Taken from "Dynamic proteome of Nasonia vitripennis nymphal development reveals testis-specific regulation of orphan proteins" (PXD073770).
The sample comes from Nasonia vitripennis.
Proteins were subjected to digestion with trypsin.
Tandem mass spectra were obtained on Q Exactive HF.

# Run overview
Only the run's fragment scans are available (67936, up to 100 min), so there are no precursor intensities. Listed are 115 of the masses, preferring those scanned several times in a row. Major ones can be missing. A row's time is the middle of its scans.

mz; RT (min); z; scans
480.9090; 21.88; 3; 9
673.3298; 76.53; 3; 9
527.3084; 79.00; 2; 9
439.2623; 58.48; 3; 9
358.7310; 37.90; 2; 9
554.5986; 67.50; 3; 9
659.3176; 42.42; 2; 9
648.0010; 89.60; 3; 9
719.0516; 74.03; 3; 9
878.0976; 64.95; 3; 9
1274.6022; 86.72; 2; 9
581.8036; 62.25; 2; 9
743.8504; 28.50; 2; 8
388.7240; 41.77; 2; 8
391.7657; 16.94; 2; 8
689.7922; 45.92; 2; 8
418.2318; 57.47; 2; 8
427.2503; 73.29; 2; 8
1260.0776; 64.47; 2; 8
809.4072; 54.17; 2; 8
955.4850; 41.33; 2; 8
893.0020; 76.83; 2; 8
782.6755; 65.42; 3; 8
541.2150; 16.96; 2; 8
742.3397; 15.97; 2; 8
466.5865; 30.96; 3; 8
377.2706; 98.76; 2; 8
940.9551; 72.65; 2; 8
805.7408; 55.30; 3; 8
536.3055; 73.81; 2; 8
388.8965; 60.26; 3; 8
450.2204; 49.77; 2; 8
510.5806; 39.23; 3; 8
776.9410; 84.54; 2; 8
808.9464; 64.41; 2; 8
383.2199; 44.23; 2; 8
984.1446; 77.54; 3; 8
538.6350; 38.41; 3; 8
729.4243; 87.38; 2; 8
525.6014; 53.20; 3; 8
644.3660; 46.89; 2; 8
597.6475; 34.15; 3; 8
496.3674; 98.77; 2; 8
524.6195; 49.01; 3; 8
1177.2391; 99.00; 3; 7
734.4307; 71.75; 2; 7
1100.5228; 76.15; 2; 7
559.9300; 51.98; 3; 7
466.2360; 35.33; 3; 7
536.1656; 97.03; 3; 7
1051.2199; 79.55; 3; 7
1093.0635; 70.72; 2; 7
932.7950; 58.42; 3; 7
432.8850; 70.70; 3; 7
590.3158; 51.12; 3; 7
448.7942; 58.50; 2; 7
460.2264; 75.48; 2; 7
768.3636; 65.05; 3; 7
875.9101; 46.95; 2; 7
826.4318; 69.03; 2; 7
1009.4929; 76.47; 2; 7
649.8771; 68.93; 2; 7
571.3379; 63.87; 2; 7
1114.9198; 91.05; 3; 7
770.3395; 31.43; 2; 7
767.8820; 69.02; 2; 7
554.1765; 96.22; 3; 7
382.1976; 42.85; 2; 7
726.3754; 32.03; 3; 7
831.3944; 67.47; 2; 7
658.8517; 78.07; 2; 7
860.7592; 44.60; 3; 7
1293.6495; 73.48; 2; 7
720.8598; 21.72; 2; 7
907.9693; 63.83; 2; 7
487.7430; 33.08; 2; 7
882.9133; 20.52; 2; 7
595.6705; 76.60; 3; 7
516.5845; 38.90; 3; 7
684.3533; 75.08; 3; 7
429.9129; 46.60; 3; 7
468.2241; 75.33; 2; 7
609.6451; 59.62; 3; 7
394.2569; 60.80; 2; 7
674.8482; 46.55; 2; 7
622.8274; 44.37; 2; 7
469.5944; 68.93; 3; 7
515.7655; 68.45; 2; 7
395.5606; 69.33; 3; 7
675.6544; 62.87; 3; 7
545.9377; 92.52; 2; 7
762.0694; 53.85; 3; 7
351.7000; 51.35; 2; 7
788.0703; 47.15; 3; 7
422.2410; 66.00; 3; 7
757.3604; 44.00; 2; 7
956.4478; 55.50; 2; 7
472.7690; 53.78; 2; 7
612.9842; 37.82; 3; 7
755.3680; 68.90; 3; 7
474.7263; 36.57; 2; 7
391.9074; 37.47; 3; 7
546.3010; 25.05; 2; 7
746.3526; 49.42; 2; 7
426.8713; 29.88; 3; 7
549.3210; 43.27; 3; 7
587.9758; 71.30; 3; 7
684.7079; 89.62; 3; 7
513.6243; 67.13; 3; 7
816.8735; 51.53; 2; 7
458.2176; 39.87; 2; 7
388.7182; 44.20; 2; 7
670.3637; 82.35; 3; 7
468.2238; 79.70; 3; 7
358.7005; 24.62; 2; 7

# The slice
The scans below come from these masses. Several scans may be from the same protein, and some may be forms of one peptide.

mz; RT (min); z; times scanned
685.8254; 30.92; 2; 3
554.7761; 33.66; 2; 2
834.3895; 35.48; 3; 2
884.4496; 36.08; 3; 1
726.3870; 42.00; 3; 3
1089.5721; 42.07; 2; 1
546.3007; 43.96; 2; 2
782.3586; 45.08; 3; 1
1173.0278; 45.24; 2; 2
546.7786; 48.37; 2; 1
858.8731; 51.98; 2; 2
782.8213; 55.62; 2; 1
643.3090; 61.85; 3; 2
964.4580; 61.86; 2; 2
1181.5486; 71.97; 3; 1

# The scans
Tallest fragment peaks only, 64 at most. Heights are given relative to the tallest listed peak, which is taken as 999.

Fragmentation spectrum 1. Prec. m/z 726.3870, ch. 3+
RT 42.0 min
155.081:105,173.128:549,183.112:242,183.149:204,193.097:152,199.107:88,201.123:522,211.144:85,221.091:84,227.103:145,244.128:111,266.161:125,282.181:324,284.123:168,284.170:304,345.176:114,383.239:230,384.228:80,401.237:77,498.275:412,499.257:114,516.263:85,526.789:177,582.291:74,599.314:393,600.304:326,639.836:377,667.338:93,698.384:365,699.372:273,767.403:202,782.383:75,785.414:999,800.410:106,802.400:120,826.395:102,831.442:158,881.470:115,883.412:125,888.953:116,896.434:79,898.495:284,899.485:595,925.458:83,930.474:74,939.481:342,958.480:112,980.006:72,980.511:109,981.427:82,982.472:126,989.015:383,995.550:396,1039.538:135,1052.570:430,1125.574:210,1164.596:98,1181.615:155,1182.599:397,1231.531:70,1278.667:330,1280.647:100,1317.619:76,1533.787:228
Sequence: VTVTDKPSAPEGPLSVTDVHK (high, 99%)
Peak annotations:
int(GP) 155.08
a2 173.13
b2-H2O 183.11
int(PL-CO) 183.15
int(PE-CO) 199.11
b2 201.12
int(PL) 211.14
int(PE) 227.10
int(DK) 244.13
y2-H2O 266.16
b3-H2O 282.18
int(PEG) 284.12
y2 284.17
int(TDK) 345.18
y3 383.24
b4 401.24
b5 516.26
y10++ 526.79
y5-NH3 582.29
y5 599.31
y12++ 639.84
y6 698.38
y15++ 767.40
y7 785.41
y16++ 831.44
b9-H2O 881.47
y17++ 888.95
y8 898.50
b9 899.49
y18-H2O++ 930.47
y18++ 939.48
y19-H2O++ 980.01
y19-NH3++ 980.51
y19++ 989.02
y9 995.55
y20++ 1039.54
y10 1052.57
b11 1125.57
b12-H2O 1164.60
y11 1181.62
b12 1182.60
y12 1278.67
y15 1533.79

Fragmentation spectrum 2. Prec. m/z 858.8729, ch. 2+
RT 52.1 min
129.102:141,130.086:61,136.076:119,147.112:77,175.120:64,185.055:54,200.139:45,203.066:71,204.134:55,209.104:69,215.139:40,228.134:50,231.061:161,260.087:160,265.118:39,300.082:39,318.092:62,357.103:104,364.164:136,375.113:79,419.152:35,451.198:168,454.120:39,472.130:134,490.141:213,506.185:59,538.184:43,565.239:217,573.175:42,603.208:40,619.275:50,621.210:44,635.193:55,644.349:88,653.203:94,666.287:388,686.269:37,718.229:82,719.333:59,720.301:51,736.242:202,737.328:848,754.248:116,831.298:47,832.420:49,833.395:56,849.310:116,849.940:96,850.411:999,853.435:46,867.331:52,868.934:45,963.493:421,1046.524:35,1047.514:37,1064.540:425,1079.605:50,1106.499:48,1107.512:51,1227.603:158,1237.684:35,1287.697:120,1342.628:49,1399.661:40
Sequence: DDSGDYTIIATNSC[+57.0215]GK (high, 99%)
Peak annotations:
y1-H2O 129.10
y1-NH3 130.09
imm(Y) 136.08
y1 147.11
a2 203.07
y2 204.13
int(TI) 215.14
b2 231.06
int(DSG) 260.09
int(YT) 265.12
b3-H2O 300.08
b3 318.09
b4-H2O 357.10
y3 364.16
b4 375.11
y4 451.20
b5-H2O 472.13
b5 490.14
y5 565.24
b6-H2O 635.19
b6 653.20
y6 666.29
y7-NH3 720.30
b7-H2O 736.24
y7 737.33
b7 754.25
y8 850.41
b8 867.33
y9 963.49
y10-H2O 1046.52
y10-NH3 1047.51
y10 1064.54
y11 1227.60
y12 1342.63
y13 1399.66

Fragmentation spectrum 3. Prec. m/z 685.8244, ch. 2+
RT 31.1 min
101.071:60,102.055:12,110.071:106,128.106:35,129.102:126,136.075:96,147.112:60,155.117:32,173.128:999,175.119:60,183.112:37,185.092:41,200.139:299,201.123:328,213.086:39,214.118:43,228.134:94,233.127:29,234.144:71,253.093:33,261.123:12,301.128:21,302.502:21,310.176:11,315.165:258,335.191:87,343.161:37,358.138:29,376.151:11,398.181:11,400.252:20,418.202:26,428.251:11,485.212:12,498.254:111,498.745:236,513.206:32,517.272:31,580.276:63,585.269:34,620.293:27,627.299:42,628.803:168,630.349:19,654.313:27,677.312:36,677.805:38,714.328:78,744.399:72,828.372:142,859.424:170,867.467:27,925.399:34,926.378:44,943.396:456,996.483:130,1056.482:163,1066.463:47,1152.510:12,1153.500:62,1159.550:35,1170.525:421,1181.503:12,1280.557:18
Sequence: TVNIDNSEYTSK (high, 99%)
Peak annotations:
imm(E) 102.06
y1-H2O 129.10
imm(Y) 136.08
y1 147.11
a2 173.13
b2-H2O 183.11
int(NI-CO) 200.14
b2 201.12
int(VN) 214.12
int(NI) 228.13
y2 234.14
b3 315.17
y3 335.19
int(NID) 343.16
a4 400.25
b4 428.25
y4 498.25
y5 627.30
parent-NH3++ 677.31
y6 714.33
y7 828.37
y8-NH3 926.38
y8 943.40
y9 1056.48
y10-H2O 1152.51
y10-NH3 1153.50
y10 1170.53
Likely interfering peptide: DPYHDNLVNER/2 at m/z 686.32, with y1 175.12, b2 213.09, b3 376.15, y3 418.20, b4 513.21, y4 517.27, y6 744.40, y7 859.42, y8 996.48, y9 1159.55

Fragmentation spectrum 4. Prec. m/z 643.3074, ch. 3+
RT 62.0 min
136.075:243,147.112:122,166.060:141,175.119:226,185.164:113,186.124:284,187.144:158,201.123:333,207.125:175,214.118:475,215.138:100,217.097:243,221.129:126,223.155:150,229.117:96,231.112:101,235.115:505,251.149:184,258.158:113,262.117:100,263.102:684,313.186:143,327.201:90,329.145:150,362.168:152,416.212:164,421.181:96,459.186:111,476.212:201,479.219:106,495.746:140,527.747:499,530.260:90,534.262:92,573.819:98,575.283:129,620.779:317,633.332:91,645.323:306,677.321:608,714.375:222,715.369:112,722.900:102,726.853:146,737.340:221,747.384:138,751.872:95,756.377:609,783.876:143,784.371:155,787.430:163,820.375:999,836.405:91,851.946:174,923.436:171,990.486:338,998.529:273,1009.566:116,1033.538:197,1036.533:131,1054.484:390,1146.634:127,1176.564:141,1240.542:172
Sequence: FDVNVIGEPHPTM[+15.9949]NWR (high, 99%)
Peak annotations:
y1 175.12
b2 263.10
int(VNV) 313.19
int(NVI) 327.20
int(DVN) 329.15
b3 362.17
int(GEPH) 421.18
b4-NH3 459.19
b4 476.21
y7++ 479.22
y8-CH4SO++ 495.75
y8++ 527.75
b5 575.28
y10++ 620.78
y11-CH4SO++ 645.32
y11++ 677.32
y12++ 726.85
y13-CH4SO++ 751.87
y6-CH4SO 756.38
y13++ 783.88
b14++ 784.37
y6 820.38
y8-CH4SO 990.49
y8 1054.48
y10 1240.54

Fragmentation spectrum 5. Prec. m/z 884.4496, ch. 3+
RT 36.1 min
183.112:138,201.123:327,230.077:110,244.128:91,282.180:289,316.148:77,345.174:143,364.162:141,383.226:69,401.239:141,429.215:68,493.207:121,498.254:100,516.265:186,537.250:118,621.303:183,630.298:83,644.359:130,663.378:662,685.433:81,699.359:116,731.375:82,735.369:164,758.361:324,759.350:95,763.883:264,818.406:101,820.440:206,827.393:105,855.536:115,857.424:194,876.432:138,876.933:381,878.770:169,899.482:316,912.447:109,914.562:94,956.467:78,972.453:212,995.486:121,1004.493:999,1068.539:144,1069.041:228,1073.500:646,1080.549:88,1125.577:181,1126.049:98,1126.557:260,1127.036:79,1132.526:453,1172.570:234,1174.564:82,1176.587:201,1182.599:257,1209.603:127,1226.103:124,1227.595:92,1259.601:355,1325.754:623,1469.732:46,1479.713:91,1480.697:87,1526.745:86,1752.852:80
Against scan 1, the neutral mass is about 474.19 Da heavier. Shared peaks include scan 1's b2, b4, b5, b9, b11 and b12. Moved by the same mass: that scan's y2 to 758.36 (y6 here), y3 to 857.42 (y7 here), y5 to 1073.50 (y9 here), y6 to 1172.57 (y10 here), y7 to 1259.60 (y11 here).
Sequence: VTVTDKPSAPEGPLSVTDVHKEGC[+57.0215]K (high, 99%)
Peak annotations:
b2-H2O 183.11
b2 201.12
int(DK) 244.13
b3-H2O 282.18
int(VTD) 316.15
int(TDK) 345.17
y3 364.16
b4-H2O 383.23
b4 401.24
y7++ 429.22
y4 493.21
b5-H2O 498.25
b5 516.27
y9++ 537.25
y5 621.30
y11++ 630.30
b6 644.36
b15-H2O++ 731.38
y13++ 735.37
y6 758.36
y14++ 763.88
y7 857.42
y16++ 876.93
parent-NH3+++ 878.77
b9 899.48
y17++ 912.45
y8 972.45
y19-H2O++ 995.49
y19++ 1004.49
y20++ 1068.54
y20++ isotope 1069.04
y9 1073.50
b11 1125.58
y21++ 1126.05
y10 1172.57
y22++ 1176.59
b12 1182.60
y23++ 1226.10
y11 1259.60
y13 1469.73
y14 1526.75
y16 1752.85

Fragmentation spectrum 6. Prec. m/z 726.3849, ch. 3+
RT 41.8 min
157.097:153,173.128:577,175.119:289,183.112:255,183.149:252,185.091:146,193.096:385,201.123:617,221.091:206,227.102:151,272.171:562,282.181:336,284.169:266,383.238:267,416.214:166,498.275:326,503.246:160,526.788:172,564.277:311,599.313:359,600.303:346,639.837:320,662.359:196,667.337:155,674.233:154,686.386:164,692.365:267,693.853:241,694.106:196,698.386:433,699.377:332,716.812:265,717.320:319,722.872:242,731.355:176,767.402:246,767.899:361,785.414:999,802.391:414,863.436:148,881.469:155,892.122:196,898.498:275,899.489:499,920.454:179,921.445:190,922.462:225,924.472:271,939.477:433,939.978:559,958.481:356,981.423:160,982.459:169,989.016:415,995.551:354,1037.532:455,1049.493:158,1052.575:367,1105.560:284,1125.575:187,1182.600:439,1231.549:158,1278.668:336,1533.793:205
Same precursor as scan 1 and at about the same time. Shared peaks include that scan's y10, y10++, y12, y12++, y15, y15++, y18++ and y19++.
Sequence: VTVTDKPSAPEGPLSVTDVHK (high, 99%)
Peak annotations:
int(PS-CO) 157.10
a2 173.13
b2-H2O 183.11
int(PS) 185.09
b2 201.12
int(PE) 227.10
b3-H2O 282.18
y2 284.17
y3 383.24
y10++ 526.79
y5 599.31
y12++ 639.84
y6 698.39
y15++ 767.40
y15++ isotope 767.90
y7 785.41
b9-H2O 881.47
y8 898.50
b9 899.49
y18++ 939.48
y18++ isotope 939.98
y19++ 989.02
y9 995.55
y10 1052.58
b11 1125.58
b12 1182.60
y12 1278.67
y15 1533.79

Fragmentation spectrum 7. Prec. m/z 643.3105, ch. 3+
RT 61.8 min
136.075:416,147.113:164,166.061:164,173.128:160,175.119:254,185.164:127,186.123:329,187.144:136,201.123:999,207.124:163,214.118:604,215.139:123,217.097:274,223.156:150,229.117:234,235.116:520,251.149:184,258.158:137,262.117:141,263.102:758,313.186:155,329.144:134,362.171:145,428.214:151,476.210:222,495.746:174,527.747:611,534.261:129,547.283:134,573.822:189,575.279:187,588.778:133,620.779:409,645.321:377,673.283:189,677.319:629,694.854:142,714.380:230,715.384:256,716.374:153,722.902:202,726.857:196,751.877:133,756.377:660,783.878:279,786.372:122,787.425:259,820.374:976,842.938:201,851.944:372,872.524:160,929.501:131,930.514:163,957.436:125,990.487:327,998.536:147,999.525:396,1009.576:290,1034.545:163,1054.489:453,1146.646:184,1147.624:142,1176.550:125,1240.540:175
Same precursor as scan 4 and at about the same time. The peaks in common include that scan's y6, y8, y8++, y10, y10++, y11++, y12++ and y13++.
Sequence: FDVNVIGEPHPTM[+15.9949]NWR (high, 99%)
Peak annotations:
y1 175.12
b2 263.10
int(VNV) 313.19
int(DVN) 329.14
b3 362.17
int(DVNV) 428.21
b4 476.21
y8-CH4SO++ 495.75
y8++ 527.75
a5 547.28
b5 575.28
y10-CH4SO++ 588.78
y10++ 620.78
y11-CH4SO++ 645.32
y11++ 677.32
y12-CH4SO++ 694.85
y12++ 726.86
y13-CH4SO++ 751.88
y6-CH4SO 756.38
y13++ 783.88
y6 820.37
y7 957.44
y8-CH4SO 990.49
y8 1054.49
y10-CH4SO 1176.55
y10 1240.54

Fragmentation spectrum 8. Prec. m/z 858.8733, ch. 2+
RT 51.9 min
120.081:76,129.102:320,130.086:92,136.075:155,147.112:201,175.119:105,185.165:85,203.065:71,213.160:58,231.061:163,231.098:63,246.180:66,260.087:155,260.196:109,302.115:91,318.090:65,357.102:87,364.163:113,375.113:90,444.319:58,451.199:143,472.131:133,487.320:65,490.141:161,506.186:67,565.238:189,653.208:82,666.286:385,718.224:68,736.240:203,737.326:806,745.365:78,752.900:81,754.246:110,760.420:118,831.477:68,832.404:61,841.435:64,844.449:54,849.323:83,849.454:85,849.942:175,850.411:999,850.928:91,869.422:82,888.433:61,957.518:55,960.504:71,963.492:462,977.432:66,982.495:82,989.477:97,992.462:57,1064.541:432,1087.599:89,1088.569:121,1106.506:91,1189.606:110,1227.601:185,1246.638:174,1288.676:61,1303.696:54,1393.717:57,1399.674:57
Same precursor as scan 2 and at about the same time. Recurring here: that scan's y4, y5, y6, y7, y8, y9, y10 and y11.
Sequence: DDSGDYTIIATNSC[+57.0215]GK (high, 99%)
Peak annotations:
y1-H2O 129.10
y1-NH3 130.09
imm(Y) 136.08
y1 147.11
a2 203.07
b2 231.06
int(DSG) 260.09
b3 318.09
b4-H2O 357.10
y3 364.16
b4 375.11
y4 451.20
b5-H2O 472.13
b5 490.14
y5 565.24
b6 653.21
y6 666.29
b7-H2O 736.24
y7 737.33
b7 754.25
y8-H2O 832.40
b8-H2O 849.32
y8 850.41
y9 963.49
y10 1064.54
y11 1227.60
Likely interfering peptide: MSTETASEDDNFGTEQSHYAIIK/3 at m/z 858.71, with y2 260.20, y4 444.32, y7 831.48, y9 1088.57, y11 1246.64, y12 1393.72

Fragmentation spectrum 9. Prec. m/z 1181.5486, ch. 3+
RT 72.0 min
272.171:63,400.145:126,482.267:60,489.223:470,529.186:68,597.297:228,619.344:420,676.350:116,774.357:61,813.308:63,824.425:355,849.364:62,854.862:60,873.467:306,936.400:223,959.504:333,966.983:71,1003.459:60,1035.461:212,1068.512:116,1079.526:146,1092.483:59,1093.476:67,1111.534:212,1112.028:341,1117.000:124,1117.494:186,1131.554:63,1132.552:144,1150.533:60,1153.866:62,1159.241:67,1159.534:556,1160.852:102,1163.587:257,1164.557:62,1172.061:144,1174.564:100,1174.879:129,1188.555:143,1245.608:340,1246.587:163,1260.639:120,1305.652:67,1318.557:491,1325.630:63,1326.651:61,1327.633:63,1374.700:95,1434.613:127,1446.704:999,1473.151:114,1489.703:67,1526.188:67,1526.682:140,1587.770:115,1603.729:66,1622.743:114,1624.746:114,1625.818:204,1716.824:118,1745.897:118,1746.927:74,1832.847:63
Sequence: RPLDDGGIPIEYYQVDKM[+15.9949]DPETGC[+57.0215]WVPC[+57.0215]GR with an M+3 precursor (fairly high, 85%)
Peak annotations:
b4 482.27
y4 489.22
b5 597.30
y6 774.36
b8 824.43
y14++ 854.86
y9 1092.48
b19++ 1111.53
b19++ isotope 1112.03
b11 1163.59
parent-NH3+++ 1174.88
y11 1318.56
b12 1326.65
y24-H2O++ 1434.61
b13 1489.70
b26++ 1526.19
b26++ isotope 1526.68
b15 1716.82

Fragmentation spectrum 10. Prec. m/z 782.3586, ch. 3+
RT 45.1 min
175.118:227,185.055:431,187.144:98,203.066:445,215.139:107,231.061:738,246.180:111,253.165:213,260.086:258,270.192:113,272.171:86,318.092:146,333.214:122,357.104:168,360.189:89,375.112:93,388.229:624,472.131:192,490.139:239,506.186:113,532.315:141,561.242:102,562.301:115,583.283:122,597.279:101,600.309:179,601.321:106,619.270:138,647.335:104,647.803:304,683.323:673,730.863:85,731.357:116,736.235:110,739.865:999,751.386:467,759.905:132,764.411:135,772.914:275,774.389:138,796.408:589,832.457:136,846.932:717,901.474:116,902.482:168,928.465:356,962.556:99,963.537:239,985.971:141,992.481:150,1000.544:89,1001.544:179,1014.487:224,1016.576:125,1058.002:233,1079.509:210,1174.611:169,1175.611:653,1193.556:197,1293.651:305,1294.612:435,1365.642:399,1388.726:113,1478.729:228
Against scan 8, the neutral mass is about 628.32 Da heavier. Recurring here: that scan's b2, b3, b4 and b5. Moved by the same mass: that scan's y3 to 992.48 (y9 here), y4 to 1079.51 (y10 here), y5 to 1193.56 (y11 here), y6 to 1294.61 (y12 here), y7 to 1365.64 (y13 here).
Sequence: DDSGDYTIIATNSC[+57.0215]GKDQASVK (high, 99%)
Peak annotations:
int(TI-CO) 187.14
a2 203.07
int(TI) 215.14
b2 231.06
y2 246.18
int(DSG) 260.09
b3 318.09
y3 333.21
b4-H2O 357.10
b4 375.11
b5-H2O 472.13
b5 490.14
y5 532.32
y11++ 597.28
y6 647.34
y12++ 647.80
y13++ 683.32
y14-H2O++ 730.86
y14-NH3++ 731.36
b7-H2O 736.24
y14++ 739.87
y15++ 796.41
y8 832.46
y16++ 846.93
y17++ 928.47
y18++ 985.97
y9 992.48
y19++ 1014.49
y20++ 1058.00
y10 1079.51
y11 1193.56
y12 1294.61
y13 1365.64
y14 1478.73
Likely interfering peptide: LRYEVSTIPDNVR/2 at m/z 781.42, with y1 175.12, b2 270.19, y3 388.23, b4 562.30, y5 600.31, y8 901.47, y9 1000.54, b10 1174.61

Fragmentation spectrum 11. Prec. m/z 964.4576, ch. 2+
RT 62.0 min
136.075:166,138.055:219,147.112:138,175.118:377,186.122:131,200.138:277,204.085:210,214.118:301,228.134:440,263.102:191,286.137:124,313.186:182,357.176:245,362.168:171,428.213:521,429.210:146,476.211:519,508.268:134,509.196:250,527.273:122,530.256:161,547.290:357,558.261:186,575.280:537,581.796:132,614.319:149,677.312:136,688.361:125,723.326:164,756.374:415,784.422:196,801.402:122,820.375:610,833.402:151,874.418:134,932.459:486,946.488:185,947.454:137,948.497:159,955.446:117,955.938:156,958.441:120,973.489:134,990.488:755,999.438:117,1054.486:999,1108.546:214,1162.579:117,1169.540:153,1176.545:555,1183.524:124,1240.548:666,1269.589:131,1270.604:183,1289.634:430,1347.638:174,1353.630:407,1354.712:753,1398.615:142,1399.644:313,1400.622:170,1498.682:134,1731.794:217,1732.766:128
The same neutral mass as scan 4, at another charge and at about the same time. Shared peaks include scan 4's b3, b4, b5, y1, y6, y8, y10 and y11++.
Sequence: FDVNVIGEPHPTM[+15.9949]NWR (high, 99%)
Peak annotations:
y1 175.12
b2 263.10
int(VNV) 313.19
b3 362.17
b4 476.21
b5-NH3 558.26
b5 575.28
y11++ 677.31
b6 688.36
y5 723.33
y6-CH4SO 756.37
y6 820.38
y14++ 833.40
b8 874.42
parent-CH4SO++ 932.46
parent-H2O++ 955.45
parent-NH3++ 955.94
y8-CH4SO 990.49
y8 1054.49
b10 1108.55
y10-CH4SO 1176.55
y9 1183.52
y10 1240.55
y11-CH4SO 1289.63
y11 1353.63
Likely interfering peptide: NLEAVETLGSTSTIC[+57.0215]SDK/2 at m/z 962.96, with y1 147.11, b2 228.13, b3 357.18, b4 428.21, y4 509.20, y12 1269.59

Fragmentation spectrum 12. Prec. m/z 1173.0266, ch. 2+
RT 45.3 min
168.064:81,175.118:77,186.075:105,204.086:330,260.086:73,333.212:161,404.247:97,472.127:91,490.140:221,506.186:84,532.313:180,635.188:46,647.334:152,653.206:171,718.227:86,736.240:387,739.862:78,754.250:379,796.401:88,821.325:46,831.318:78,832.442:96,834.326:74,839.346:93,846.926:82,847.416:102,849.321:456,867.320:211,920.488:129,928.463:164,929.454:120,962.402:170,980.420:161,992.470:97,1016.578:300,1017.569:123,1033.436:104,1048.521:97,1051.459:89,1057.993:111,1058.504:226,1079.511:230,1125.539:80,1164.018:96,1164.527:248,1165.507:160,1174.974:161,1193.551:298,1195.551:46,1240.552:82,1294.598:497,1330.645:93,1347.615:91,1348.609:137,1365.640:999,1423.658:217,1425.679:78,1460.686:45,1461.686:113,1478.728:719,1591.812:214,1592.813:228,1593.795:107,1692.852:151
The same neutral mass as scan 10, in a different charge state and at about the same time. Shared peaks include scan 10's y12, y13, y14, y14++, y15++, y16++, y17++ and y20++.
Sequence: DDSGDYTIIATNSC[+57.0215]GKDQASVK (high, 99%)
Peak annotations:
int(DSG) 260.09
y3 333.21
y4 404.25
b5-H2O 472.13
b5 490.14
y5 532.31
b6-H2O 635.19
y6 647.33
b6 653.21
b7-H2O 736.24
y14++ 739.86
b7 754.25
y15++ 796.40
y8 832.44
y16++ 846.93
b8-H2O 849.32
b8 867.32
y17++ 928.46
b9-H2O 962.40
b9 980.42
y9 992.47
b10-H2O 1033.44
b10 1051.46
y20++ 1057.99
y20++ isotope 1058.50
y10 1079.51
parent-H2O++ 1164.02
parent-NH3++ 1164.53
y11 1193.55
y12 1294.60
y13-H2O 1347.62
y13-NH3 1348.61
y13 1365.64
y14-NH3 1461.69
y14 1478.73
y15 1591.81
y15 isotope 1592.81
y16 1692.85

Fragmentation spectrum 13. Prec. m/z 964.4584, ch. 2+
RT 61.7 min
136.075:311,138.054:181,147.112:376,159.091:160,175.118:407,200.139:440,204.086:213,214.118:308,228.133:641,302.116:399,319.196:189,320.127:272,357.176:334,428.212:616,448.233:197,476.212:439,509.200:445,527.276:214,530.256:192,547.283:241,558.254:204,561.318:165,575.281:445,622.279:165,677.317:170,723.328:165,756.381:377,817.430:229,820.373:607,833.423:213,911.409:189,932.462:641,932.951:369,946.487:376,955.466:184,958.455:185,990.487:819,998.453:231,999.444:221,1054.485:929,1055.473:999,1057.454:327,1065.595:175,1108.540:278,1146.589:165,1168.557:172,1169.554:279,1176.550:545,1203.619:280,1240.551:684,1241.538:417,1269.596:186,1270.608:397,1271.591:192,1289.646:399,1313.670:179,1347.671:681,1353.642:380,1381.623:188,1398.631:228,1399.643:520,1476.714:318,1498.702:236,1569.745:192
Same precursor as scan 11 and at about the same time. Shared peaks include scan 11's b10, y1, y5, y6, y8, y10, y11 and y11++.
Sequence: FDVNVIGEPHPTM[+15.9949]NWR (high, 99%)
Peak annotations:
imm(W) 159.09
y1 175.12
b4 476.21
a5 547.28
b5-NH3 558.25
b5 575.28
y4 622.28
y11++ 677.32
y5 723.33
y6-CH4SO 756.38
y6 820.37
y14++ 833.42
parent-CH4SO++ 932.46
parent-H2O++ 955.47
y8-CH4SO 990.49
y8 1054.49
b10 1108.54
y10-CH4SO 1176.55
y10 1240.55
y11 1353.64
Likely interfering peptide: NLEAVETLGSTSTIC[+57.0215]SDK/2 at m/z 962.96, with y1 147.11, b2 228.13, b3 357.18, b4 428.21, y4 509.20, y8 911.41, y11 1168.56, y12 1269.60, y13 1398.63

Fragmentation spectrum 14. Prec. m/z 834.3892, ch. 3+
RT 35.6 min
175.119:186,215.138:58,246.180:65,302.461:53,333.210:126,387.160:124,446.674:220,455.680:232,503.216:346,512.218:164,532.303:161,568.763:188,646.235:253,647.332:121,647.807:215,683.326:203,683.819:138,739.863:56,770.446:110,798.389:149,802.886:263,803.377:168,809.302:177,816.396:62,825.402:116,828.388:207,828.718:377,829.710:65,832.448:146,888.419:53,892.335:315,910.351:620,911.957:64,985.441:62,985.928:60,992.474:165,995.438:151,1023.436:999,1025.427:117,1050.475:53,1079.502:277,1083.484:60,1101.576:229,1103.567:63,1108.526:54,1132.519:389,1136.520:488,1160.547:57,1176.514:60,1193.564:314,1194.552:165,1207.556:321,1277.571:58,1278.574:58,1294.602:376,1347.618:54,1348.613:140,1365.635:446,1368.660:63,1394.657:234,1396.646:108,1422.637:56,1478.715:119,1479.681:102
Compared with scan 10, the neutral mass is about 156.09 Da heavier. Recurring here: scan 10's y10, y11, y12, y12++, y13, y13++, y14 and y14++. Shifted by that mass: scan 10's b2 to 387.16 (b3 here), b5 to 646.24 (b6 here).
Sequence: RDDSGDYTIIATNSC[+57.0215]GKDQASVK (high, 99%)
Peak annotations:
int(TI) 215.14
y2 246.18
y3 333.21
b3 387.16
b8-H2O++ 446.67
b8++ 455.68
b9-H2O++ 503.22
b9++ 512.22
y5 532.30
b10++ 568.76
b6 646.24
y6 647.33
y12++ 647.81
y13++ 683.33
y14++ 739.86
b7 809.30
parent-H2O+++ 828.39
parent-NH3+++ 828.72
y8 832.45
b8-H2O 892.34
b8 910.35
b18++ 985.44
y9 992.47
a9 995.44
b9 1023.44
y10 1079.50
a10 1108.53
b10 1136.52
y11-NH3 1176.51
y11 1193.56
b11 1207.56
y12-NH3 1277.57
y12-NH3 isotope 1278.57
y12 1294.60
y13-H2O 1347.62
y13-NH3 1348.61
y13 1365.64
b13 1422.64
y14 1478.72

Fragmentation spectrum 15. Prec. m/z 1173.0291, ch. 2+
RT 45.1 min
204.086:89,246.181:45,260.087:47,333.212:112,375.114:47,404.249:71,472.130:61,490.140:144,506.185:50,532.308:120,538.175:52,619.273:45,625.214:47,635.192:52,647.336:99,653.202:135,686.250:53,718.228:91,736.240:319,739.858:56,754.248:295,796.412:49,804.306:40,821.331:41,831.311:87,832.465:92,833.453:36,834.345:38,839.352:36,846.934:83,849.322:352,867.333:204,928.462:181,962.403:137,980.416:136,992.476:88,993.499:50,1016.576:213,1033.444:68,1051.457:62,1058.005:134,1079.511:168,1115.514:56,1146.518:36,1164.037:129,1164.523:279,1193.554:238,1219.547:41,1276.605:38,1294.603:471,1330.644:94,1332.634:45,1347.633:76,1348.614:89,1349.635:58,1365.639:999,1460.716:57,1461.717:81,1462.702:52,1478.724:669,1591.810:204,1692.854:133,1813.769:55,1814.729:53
The same precursor as scan 12 and at about the same time. Recurring here: scan 12's y14, y14++, y15, y15++, y16, y16++, y17++ and y20++.
Sequence: DDSGDYTIIATNSC[+57.0215]GKDQASVK (high, 99%)
Peak annotations:
y2 246.18
int(DSG) 260.09
y3 333.21
b4 375.11
y4 404.25
b5-H2O 472.13
b5 490.14
y5 532.31
b6-H2O 635.19
y6 647.34
b6 653.20
b7-H2O 736.24
y14++ 739.86
b7 754.25
y15++ 796.41
y16++ 846.93
b8-H2O 849.32
b8 867.33
y17++ 928.46
b9-H2O 962.40
b9 980.42
y9 992.48
b10-H2O 1033.44
b10 1051.46
y20++ 1058.01
y10 1079.51
y21++ 1115.51
parent-NH3++ 1164.52
y11 1193.55
y12-H2O 1276.61
y12 1294.60
y13-H2O 1347.63
y13-NH3 1348.61
y13 1365.64
y14-H2O 1460.72
y14-H2O isotope 1461.72
y14 1478.72
y15 1591.81
y16 1692.85

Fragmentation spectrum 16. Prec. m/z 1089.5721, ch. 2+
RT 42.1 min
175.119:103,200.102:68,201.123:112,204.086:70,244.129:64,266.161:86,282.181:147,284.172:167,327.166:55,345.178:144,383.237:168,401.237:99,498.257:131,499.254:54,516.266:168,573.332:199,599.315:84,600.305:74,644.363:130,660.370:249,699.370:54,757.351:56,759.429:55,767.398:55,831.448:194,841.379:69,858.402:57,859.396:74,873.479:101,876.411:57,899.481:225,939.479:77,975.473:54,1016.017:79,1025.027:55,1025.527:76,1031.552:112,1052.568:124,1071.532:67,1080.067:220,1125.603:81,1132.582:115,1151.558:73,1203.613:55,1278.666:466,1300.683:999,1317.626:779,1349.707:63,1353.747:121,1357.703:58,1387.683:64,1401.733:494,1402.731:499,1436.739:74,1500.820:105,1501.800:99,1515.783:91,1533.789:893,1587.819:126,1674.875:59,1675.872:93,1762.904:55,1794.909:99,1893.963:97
Sequence: VTVTDKPSAPEGPLSVTDVHK with an M+1 precursor (high, 99%)
Peak annotations:
b2 201.12
int(DK) 244.13
y2-H2O 266.16
b3-H2O 282.18
y2 284.17
int(TDK-H2O) 327.17
int(TDK) 345.18
y3 383.24
b4 401.24
y4 498.26
b5 516.27
y5 599.32
b6 644.36
y15++ 767.40
y16++ 831.45
b9 899.48
y18++ 939.48
b20++ 1016.02
y10 1052.57
parent-H2O++ 1080.07
y12 1278.67
y13 1349.71
y14 1436.74
y15-H2O 1515.78
y15 1533.79
b18 1794.91
b19 1893.96

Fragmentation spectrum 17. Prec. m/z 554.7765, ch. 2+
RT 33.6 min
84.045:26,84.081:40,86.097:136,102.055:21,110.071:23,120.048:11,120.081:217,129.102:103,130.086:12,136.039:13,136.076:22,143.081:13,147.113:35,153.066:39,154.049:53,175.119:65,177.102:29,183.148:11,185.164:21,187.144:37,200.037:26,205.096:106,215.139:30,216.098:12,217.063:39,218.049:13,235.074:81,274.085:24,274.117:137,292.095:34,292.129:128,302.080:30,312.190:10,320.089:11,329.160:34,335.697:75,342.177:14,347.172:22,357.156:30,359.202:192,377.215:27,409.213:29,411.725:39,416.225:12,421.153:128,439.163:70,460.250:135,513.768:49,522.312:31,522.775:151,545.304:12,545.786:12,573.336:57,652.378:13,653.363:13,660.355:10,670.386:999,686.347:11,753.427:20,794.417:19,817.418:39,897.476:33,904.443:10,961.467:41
Sequence: FGSM[+15.9949]PLTPSR (high, 99%)
Peak annotations:
imm(L/I) 86.10
imm(F) 120.08
y1 175.12
a2 177.10
int(LT-CO) 187.14
b2 205.10
int(LT) 215.14
int(SM[+15.9949]-H2O) 217.06
int(SM[+15.9949]) 235.07
int(GSM[+15.9949]-H2O) 274.09
b3-H2O 274.12
int(GSM[+15.9949]) 292.10
b3 292.13
int(PLT) 312.19
y6++ 335.70
y3-NH3 342.18
y3 359.20
y7-CH4SO++ 377.22
y7++ 409.21
b4-H2O 421.15
b4 439.16
y4 460.25
parent-CH4SO++ 522.78
y5 573.34
y6-H2O 652.38
y6-NH3 653.36
y6 670.39
b7-CH4SO 686.35
y7-CH4SO 753.43
y7 817.42
y9-CH4SO 897.48
y9 961.47

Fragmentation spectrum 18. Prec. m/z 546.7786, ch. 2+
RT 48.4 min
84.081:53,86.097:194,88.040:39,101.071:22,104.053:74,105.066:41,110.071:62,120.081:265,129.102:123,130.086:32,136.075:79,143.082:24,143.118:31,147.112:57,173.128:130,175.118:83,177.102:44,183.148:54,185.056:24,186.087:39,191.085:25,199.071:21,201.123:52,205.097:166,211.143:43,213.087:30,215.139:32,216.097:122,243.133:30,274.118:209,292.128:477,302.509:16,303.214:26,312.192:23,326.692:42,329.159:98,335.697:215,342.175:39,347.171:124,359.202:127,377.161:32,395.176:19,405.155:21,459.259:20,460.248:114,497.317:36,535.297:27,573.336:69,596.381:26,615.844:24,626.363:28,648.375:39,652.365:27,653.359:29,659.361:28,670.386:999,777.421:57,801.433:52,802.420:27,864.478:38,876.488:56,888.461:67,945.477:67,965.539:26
Against scan 17, this peptide measures about 16.00 Da lighter. Recurring here: scan 17's b2, b3, y1, y3, y4, y5, y6 and y6++. Moved by the same mass: scan 17's y7 to 801.43, y9 to 945.48.
Sequence: FGSMPLTPSR (high, 99%)
Peak annotations:
imm(L/I) 86.10
imm(M) 104.05
imm(F) 120.08
y1 175.12
a2 177.10
int(PL-CO) 183.15
b2 205.10
int(PL) 211.14
int(LT) 215.14
b3-H2O 274.12
b3 292.13
int(PLT) 312.19
y6-H2O++ 326.69
y6++ 335.70
y3-NH3 342.18
y3 359.20
b4-H2O 405.16
y4 460.25
y5 573.34
y6-NH3 653.36
y6 670.39
y7 801.43
y8 888.46
y9 945.48

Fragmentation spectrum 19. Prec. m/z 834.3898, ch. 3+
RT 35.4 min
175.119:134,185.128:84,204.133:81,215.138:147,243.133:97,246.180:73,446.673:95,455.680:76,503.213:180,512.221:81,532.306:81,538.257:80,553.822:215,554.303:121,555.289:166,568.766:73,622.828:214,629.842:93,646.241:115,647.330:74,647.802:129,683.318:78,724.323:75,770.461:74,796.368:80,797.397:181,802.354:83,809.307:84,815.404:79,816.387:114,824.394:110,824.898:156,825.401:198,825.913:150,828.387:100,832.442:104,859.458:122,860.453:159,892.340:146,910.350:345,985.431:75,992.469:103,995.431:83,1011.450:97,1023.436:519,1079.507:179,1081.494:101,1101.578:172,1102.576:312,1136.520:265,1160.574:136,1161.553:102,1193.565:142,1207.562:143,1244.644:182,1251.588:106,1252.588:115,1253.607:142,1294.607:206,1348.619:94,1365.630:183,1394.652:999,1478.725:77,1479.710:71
The same precursor as scan 14 and at about the same time. Recurring here: that scan's y9, y10, y11, y12, y12++, y13, y13++ and y14.
Sequence: RDDSGDYTIIATNSC[+57.0215]GKDQASVK (high, 99%)
Peak annotations:
int(IA) 185.13
int(TI) 215.14
y2 246.18
b8-H2O++ 446.67
b8++ 455.68
b9-H2O++ 503.21
b9++ 512.22
y5 532.31
b10++ 568.77
b6 646.24
y6 647.33
y12++ 647.80
y13++ 683.32
b7 809.31
parent-H2O+++ 828.39
y8 832.44
b8-H2O 892.34
b8 910.35
b18++ 985.43
y9 992.47
b9 1023.44
y10 1079.51
b10 1136.52
y11 1193.57
b11 1207.56
y12 1294.61
y13-NH3 1348.62
y13 1365.63
y14 1478.73

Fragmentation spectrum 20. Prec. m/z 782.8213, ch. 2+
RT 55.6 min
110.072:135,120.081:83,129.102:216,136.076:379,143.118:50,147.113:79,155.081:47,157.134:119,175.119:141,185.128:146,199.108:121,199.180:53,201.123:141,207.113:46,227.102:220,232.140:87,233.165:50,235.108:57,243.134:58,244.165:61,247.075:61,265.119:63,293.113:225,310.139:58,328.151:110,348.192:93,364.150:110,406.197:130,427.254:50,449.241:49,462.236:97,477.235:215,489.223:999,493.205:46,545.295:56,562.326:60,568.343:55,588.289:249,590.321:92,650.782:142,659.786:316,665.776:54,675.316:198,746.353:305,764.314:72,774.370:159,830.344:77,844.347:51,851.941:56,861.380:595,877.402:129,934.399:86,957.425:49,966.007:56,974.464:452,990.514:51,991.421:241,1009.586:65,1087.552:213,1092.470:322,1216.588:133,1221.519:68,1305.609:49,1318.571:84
Sequence: MDPETGC[+57.0215]WVPC[+57.0215]GR (high, 99%)
Peak annotations:
y1 175.12
y2 232.14
b2 247.08
int(PET-H2O) 310.14
int(PET) 328.15
y4 489.22
y5 588.29
y11-H2O++ 650.78
y11++ 659.79
y6 774.37
y7 934.40
y8 991.42
y9 1092.47
y10 1221.52
y11 1318.57

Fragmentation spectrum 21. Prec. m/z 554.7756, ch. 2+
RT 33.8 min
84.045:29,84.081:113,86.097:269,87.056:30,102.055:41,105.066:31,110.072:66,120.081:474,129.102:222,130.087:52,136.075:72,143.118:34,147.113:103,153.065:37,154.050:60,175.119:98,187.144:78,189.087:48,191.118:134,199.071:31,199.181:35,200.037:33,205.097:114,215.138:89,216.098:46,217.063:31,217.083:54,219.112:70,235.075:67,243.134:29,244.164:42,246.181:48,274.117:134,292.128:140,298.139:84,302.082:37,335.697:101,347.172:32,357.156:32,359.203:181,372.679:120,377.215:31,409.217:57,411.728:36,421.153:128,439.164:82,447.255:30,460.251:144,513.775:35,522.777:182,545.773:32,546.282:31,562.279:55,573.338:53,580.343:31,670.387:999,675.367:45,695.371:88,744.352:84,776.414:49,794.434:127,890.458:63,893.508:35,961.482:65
Same precursor as scan 17 and at about the same time. Shared peaks include that scan's y1, y3, y4, y5, y6, y6++, y7++ and y9.
Sequence: FGSM[+15.9949]PLTPSR (high, 99%)
Peak annotations:
imm(L/I) 86.10
imm(F) 120.08
y1 175.12
int(LT-CO) 187.14
b2 205.10
int(LT) 215.14
int(SM[+15.9949]-H2O) 217.06
int(SM[+15.9949]) 235.08
b3-H2O 274.12
b3 292.13
y6++ 335.70
y3 359.20
y7-CH4SO++ 377.22
y7++ 409.22
b4-H2O 421.15
b4 439.16
y4 460.25
parent-CH4SO++ 522.78
parent-H2O++ 545.77
y5 573.34
y6 670.39
y9 961.48
Likely interfering peptide: FANTLSNDVK/2 at m/z 554.79, with y1 147.11, b2 219.11, y2 246.18, y5 562.28, y6 675.37, y7 776.41, y8 890.46

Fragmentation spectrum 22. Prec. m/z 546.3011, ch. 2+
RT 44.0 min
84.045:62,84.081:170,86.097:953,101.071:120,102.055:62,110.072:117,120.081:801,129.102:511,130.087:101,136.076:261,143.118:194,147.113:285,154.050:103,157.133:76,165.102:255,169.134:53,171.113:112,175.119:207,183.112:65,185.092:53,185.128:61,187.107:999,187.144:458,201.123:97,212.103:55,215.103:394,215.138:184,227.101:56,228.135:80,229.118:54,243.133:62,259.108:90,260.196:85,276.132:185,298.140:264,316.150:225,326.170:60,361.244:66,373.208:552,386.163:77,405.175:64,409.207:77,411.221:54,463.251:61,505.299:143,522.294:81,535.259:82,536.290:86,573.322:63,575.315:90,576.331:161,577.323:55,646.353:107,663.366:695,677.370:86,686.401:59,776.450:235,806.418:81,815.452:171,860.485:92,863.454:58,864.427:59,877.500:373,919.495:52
Sequence: DVTLSAGSTLK (high, 99%)
Peak annotations:
imm(K-NH3) 84.08
imm(L/I) 86.10
y1-H2O 129.10
y1-NH3 130.09
y1 147.11
int(VT-H2O) 183.11
a2 187.11
int(TL-CO) 187.14
int(VT) 201.12
b2 215.10
int(TL) 215.14
y2 260.20
b3-H2O 298.14
b3 316.15
y3 361.24
int(TLSA) 373.21
b4-H2O 411.22
y5 505.30
y6 576.33
y7 663.37
y8 776.45
y9 877.50

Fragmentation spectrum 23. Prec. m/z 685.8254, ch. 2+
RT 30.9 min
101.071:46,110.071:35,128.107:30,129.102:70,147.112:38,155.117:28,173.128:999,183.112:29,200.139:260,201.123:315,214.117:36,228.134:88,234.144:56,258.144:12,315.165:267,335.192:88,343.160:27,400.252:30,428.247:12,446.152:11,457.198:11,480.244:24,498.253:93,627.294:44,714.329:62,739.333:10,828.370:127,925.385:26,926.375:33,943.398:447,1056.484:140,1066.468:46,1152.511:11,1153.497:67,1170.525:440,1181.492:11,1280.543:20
Same precursor as scan 3 and at about the same time. Shared peaks include scan 3's y3, y4, y5, y6, y7, y8, y9 and y10.
Sequence: TVNIDNSEYTSK (high, 99%)
Peak annotations:
y1-H2O 129.10
y1 147.11
a2 173.13
b2-H2O 183.11
int(NI-CO) 200.14
b2 201.12
int(VN) 214.12
int(NI) 228.13
y2 234.14
b3 315.17
y3 335.19
int(NID) 343.16
a4 400.25
b4 428.25
int(DNSE) 446.15
y4-H2O 480.24
y4 498.25
y5 627.29
y6 714.33
y7 828.37
y8-H2O 925.39
y8-NH3 926.38
y8 943.40
y9 1056.48
y10-H2O 1152.51
y10-NH3 1153.50
y10 1170.53

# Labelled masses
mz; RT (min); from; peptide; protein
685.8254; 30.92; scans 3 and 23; TVNIDNSEYTSK; non-specific serine/threonine protein kinase (A0A7M7T6N7)
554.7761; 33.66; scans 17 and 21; FGSM[+15.9949]PLTPSR; non-specific serine/threonine protein kinase (A0A7M7T6N7)
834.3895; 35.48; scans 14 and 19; RDDSGDYTIIATNSC[+57.0215]GKDQASVK; non-specific serine/threonine protein kinase (A0A7M7T6N7)
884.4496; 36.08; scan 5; VTVTDKPSAPEGPLSVTDVHKEGC[+57.0215]K; non-specific serine/threonine protein kinase (A0A7M7T6N7)
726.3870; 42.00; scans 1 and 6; VTVTDKPSAPEGPLSVTDVHK; non-specific serine/threonine protein kinase (A0A7M7T6N7)
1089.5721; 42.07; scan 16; VTVTDKPSAPEGPLSVTDVHK with an M+1 precursor; non-specific serine/threonine protein kinase (A0A7M7T6N7)
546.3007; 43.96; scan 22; DVTLSAGSTLK; non-specific serine/threonine protein kinase (A0A7M7T6N7)
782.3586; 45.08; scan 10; DDSGDYTIIATNSC[+57.0215]GKDQASVK; non-specific serine/threonine protein kinase (A0A7M7T6N7)
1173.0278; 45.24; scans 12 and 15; DDSGDYTIIATNSC[+57.0215]GKDQASVK; non-specific serine/threonine protein kinase (A0A7M7T6N7)
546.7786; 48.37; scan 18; FGSMPLTPSR; non-specific serine/threonine protein kinase (A0A7M7T6N7)
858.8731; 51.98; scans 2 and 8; DDSGDYTIIATNSC[+57.0215]GK; non-specific serine/threonine protein kinase (A0A7M7T6N7)
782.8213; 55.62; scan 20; MDPETGC[+57.0215]WVPC[+57.0215]GR; non-specific serine/threonine protein kinase (A0A7M7T6N7)
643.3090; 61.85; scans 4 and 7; FDVNVIGEPHPTM[+15.9949]NWR; non-specific serine/threonine protein kinase (A0A7M7T6N7)
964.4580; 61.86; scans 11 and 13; FDVNVIGEPHPTM[+15.9949]NWR; non-specific serine/threonine protein kinase (A0A7M7T6N7)
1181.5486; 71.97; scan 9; RPLDDGGIPIEYYQVDKM[+15.9949]DPETGC[+57.0215]WVPC[+57.0215]GR with an M+3 precursor; non-specific serine/threonine protein kinase (A0A7M7T6N7)

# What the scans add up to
- Scans 1, 2, 3, 4, 5, 6, 7, 8, 9, 10, 11, 12, 13, 14, 15, 16, 17, 18, 19, 20, 21, 22 and 23: 11 peptides of non-specific serine/threonine protein kinase (A0A7M7T6N7). These scans cover residues 5144-5192, 5200-5247 and 5252-5281 of its 9453 residues.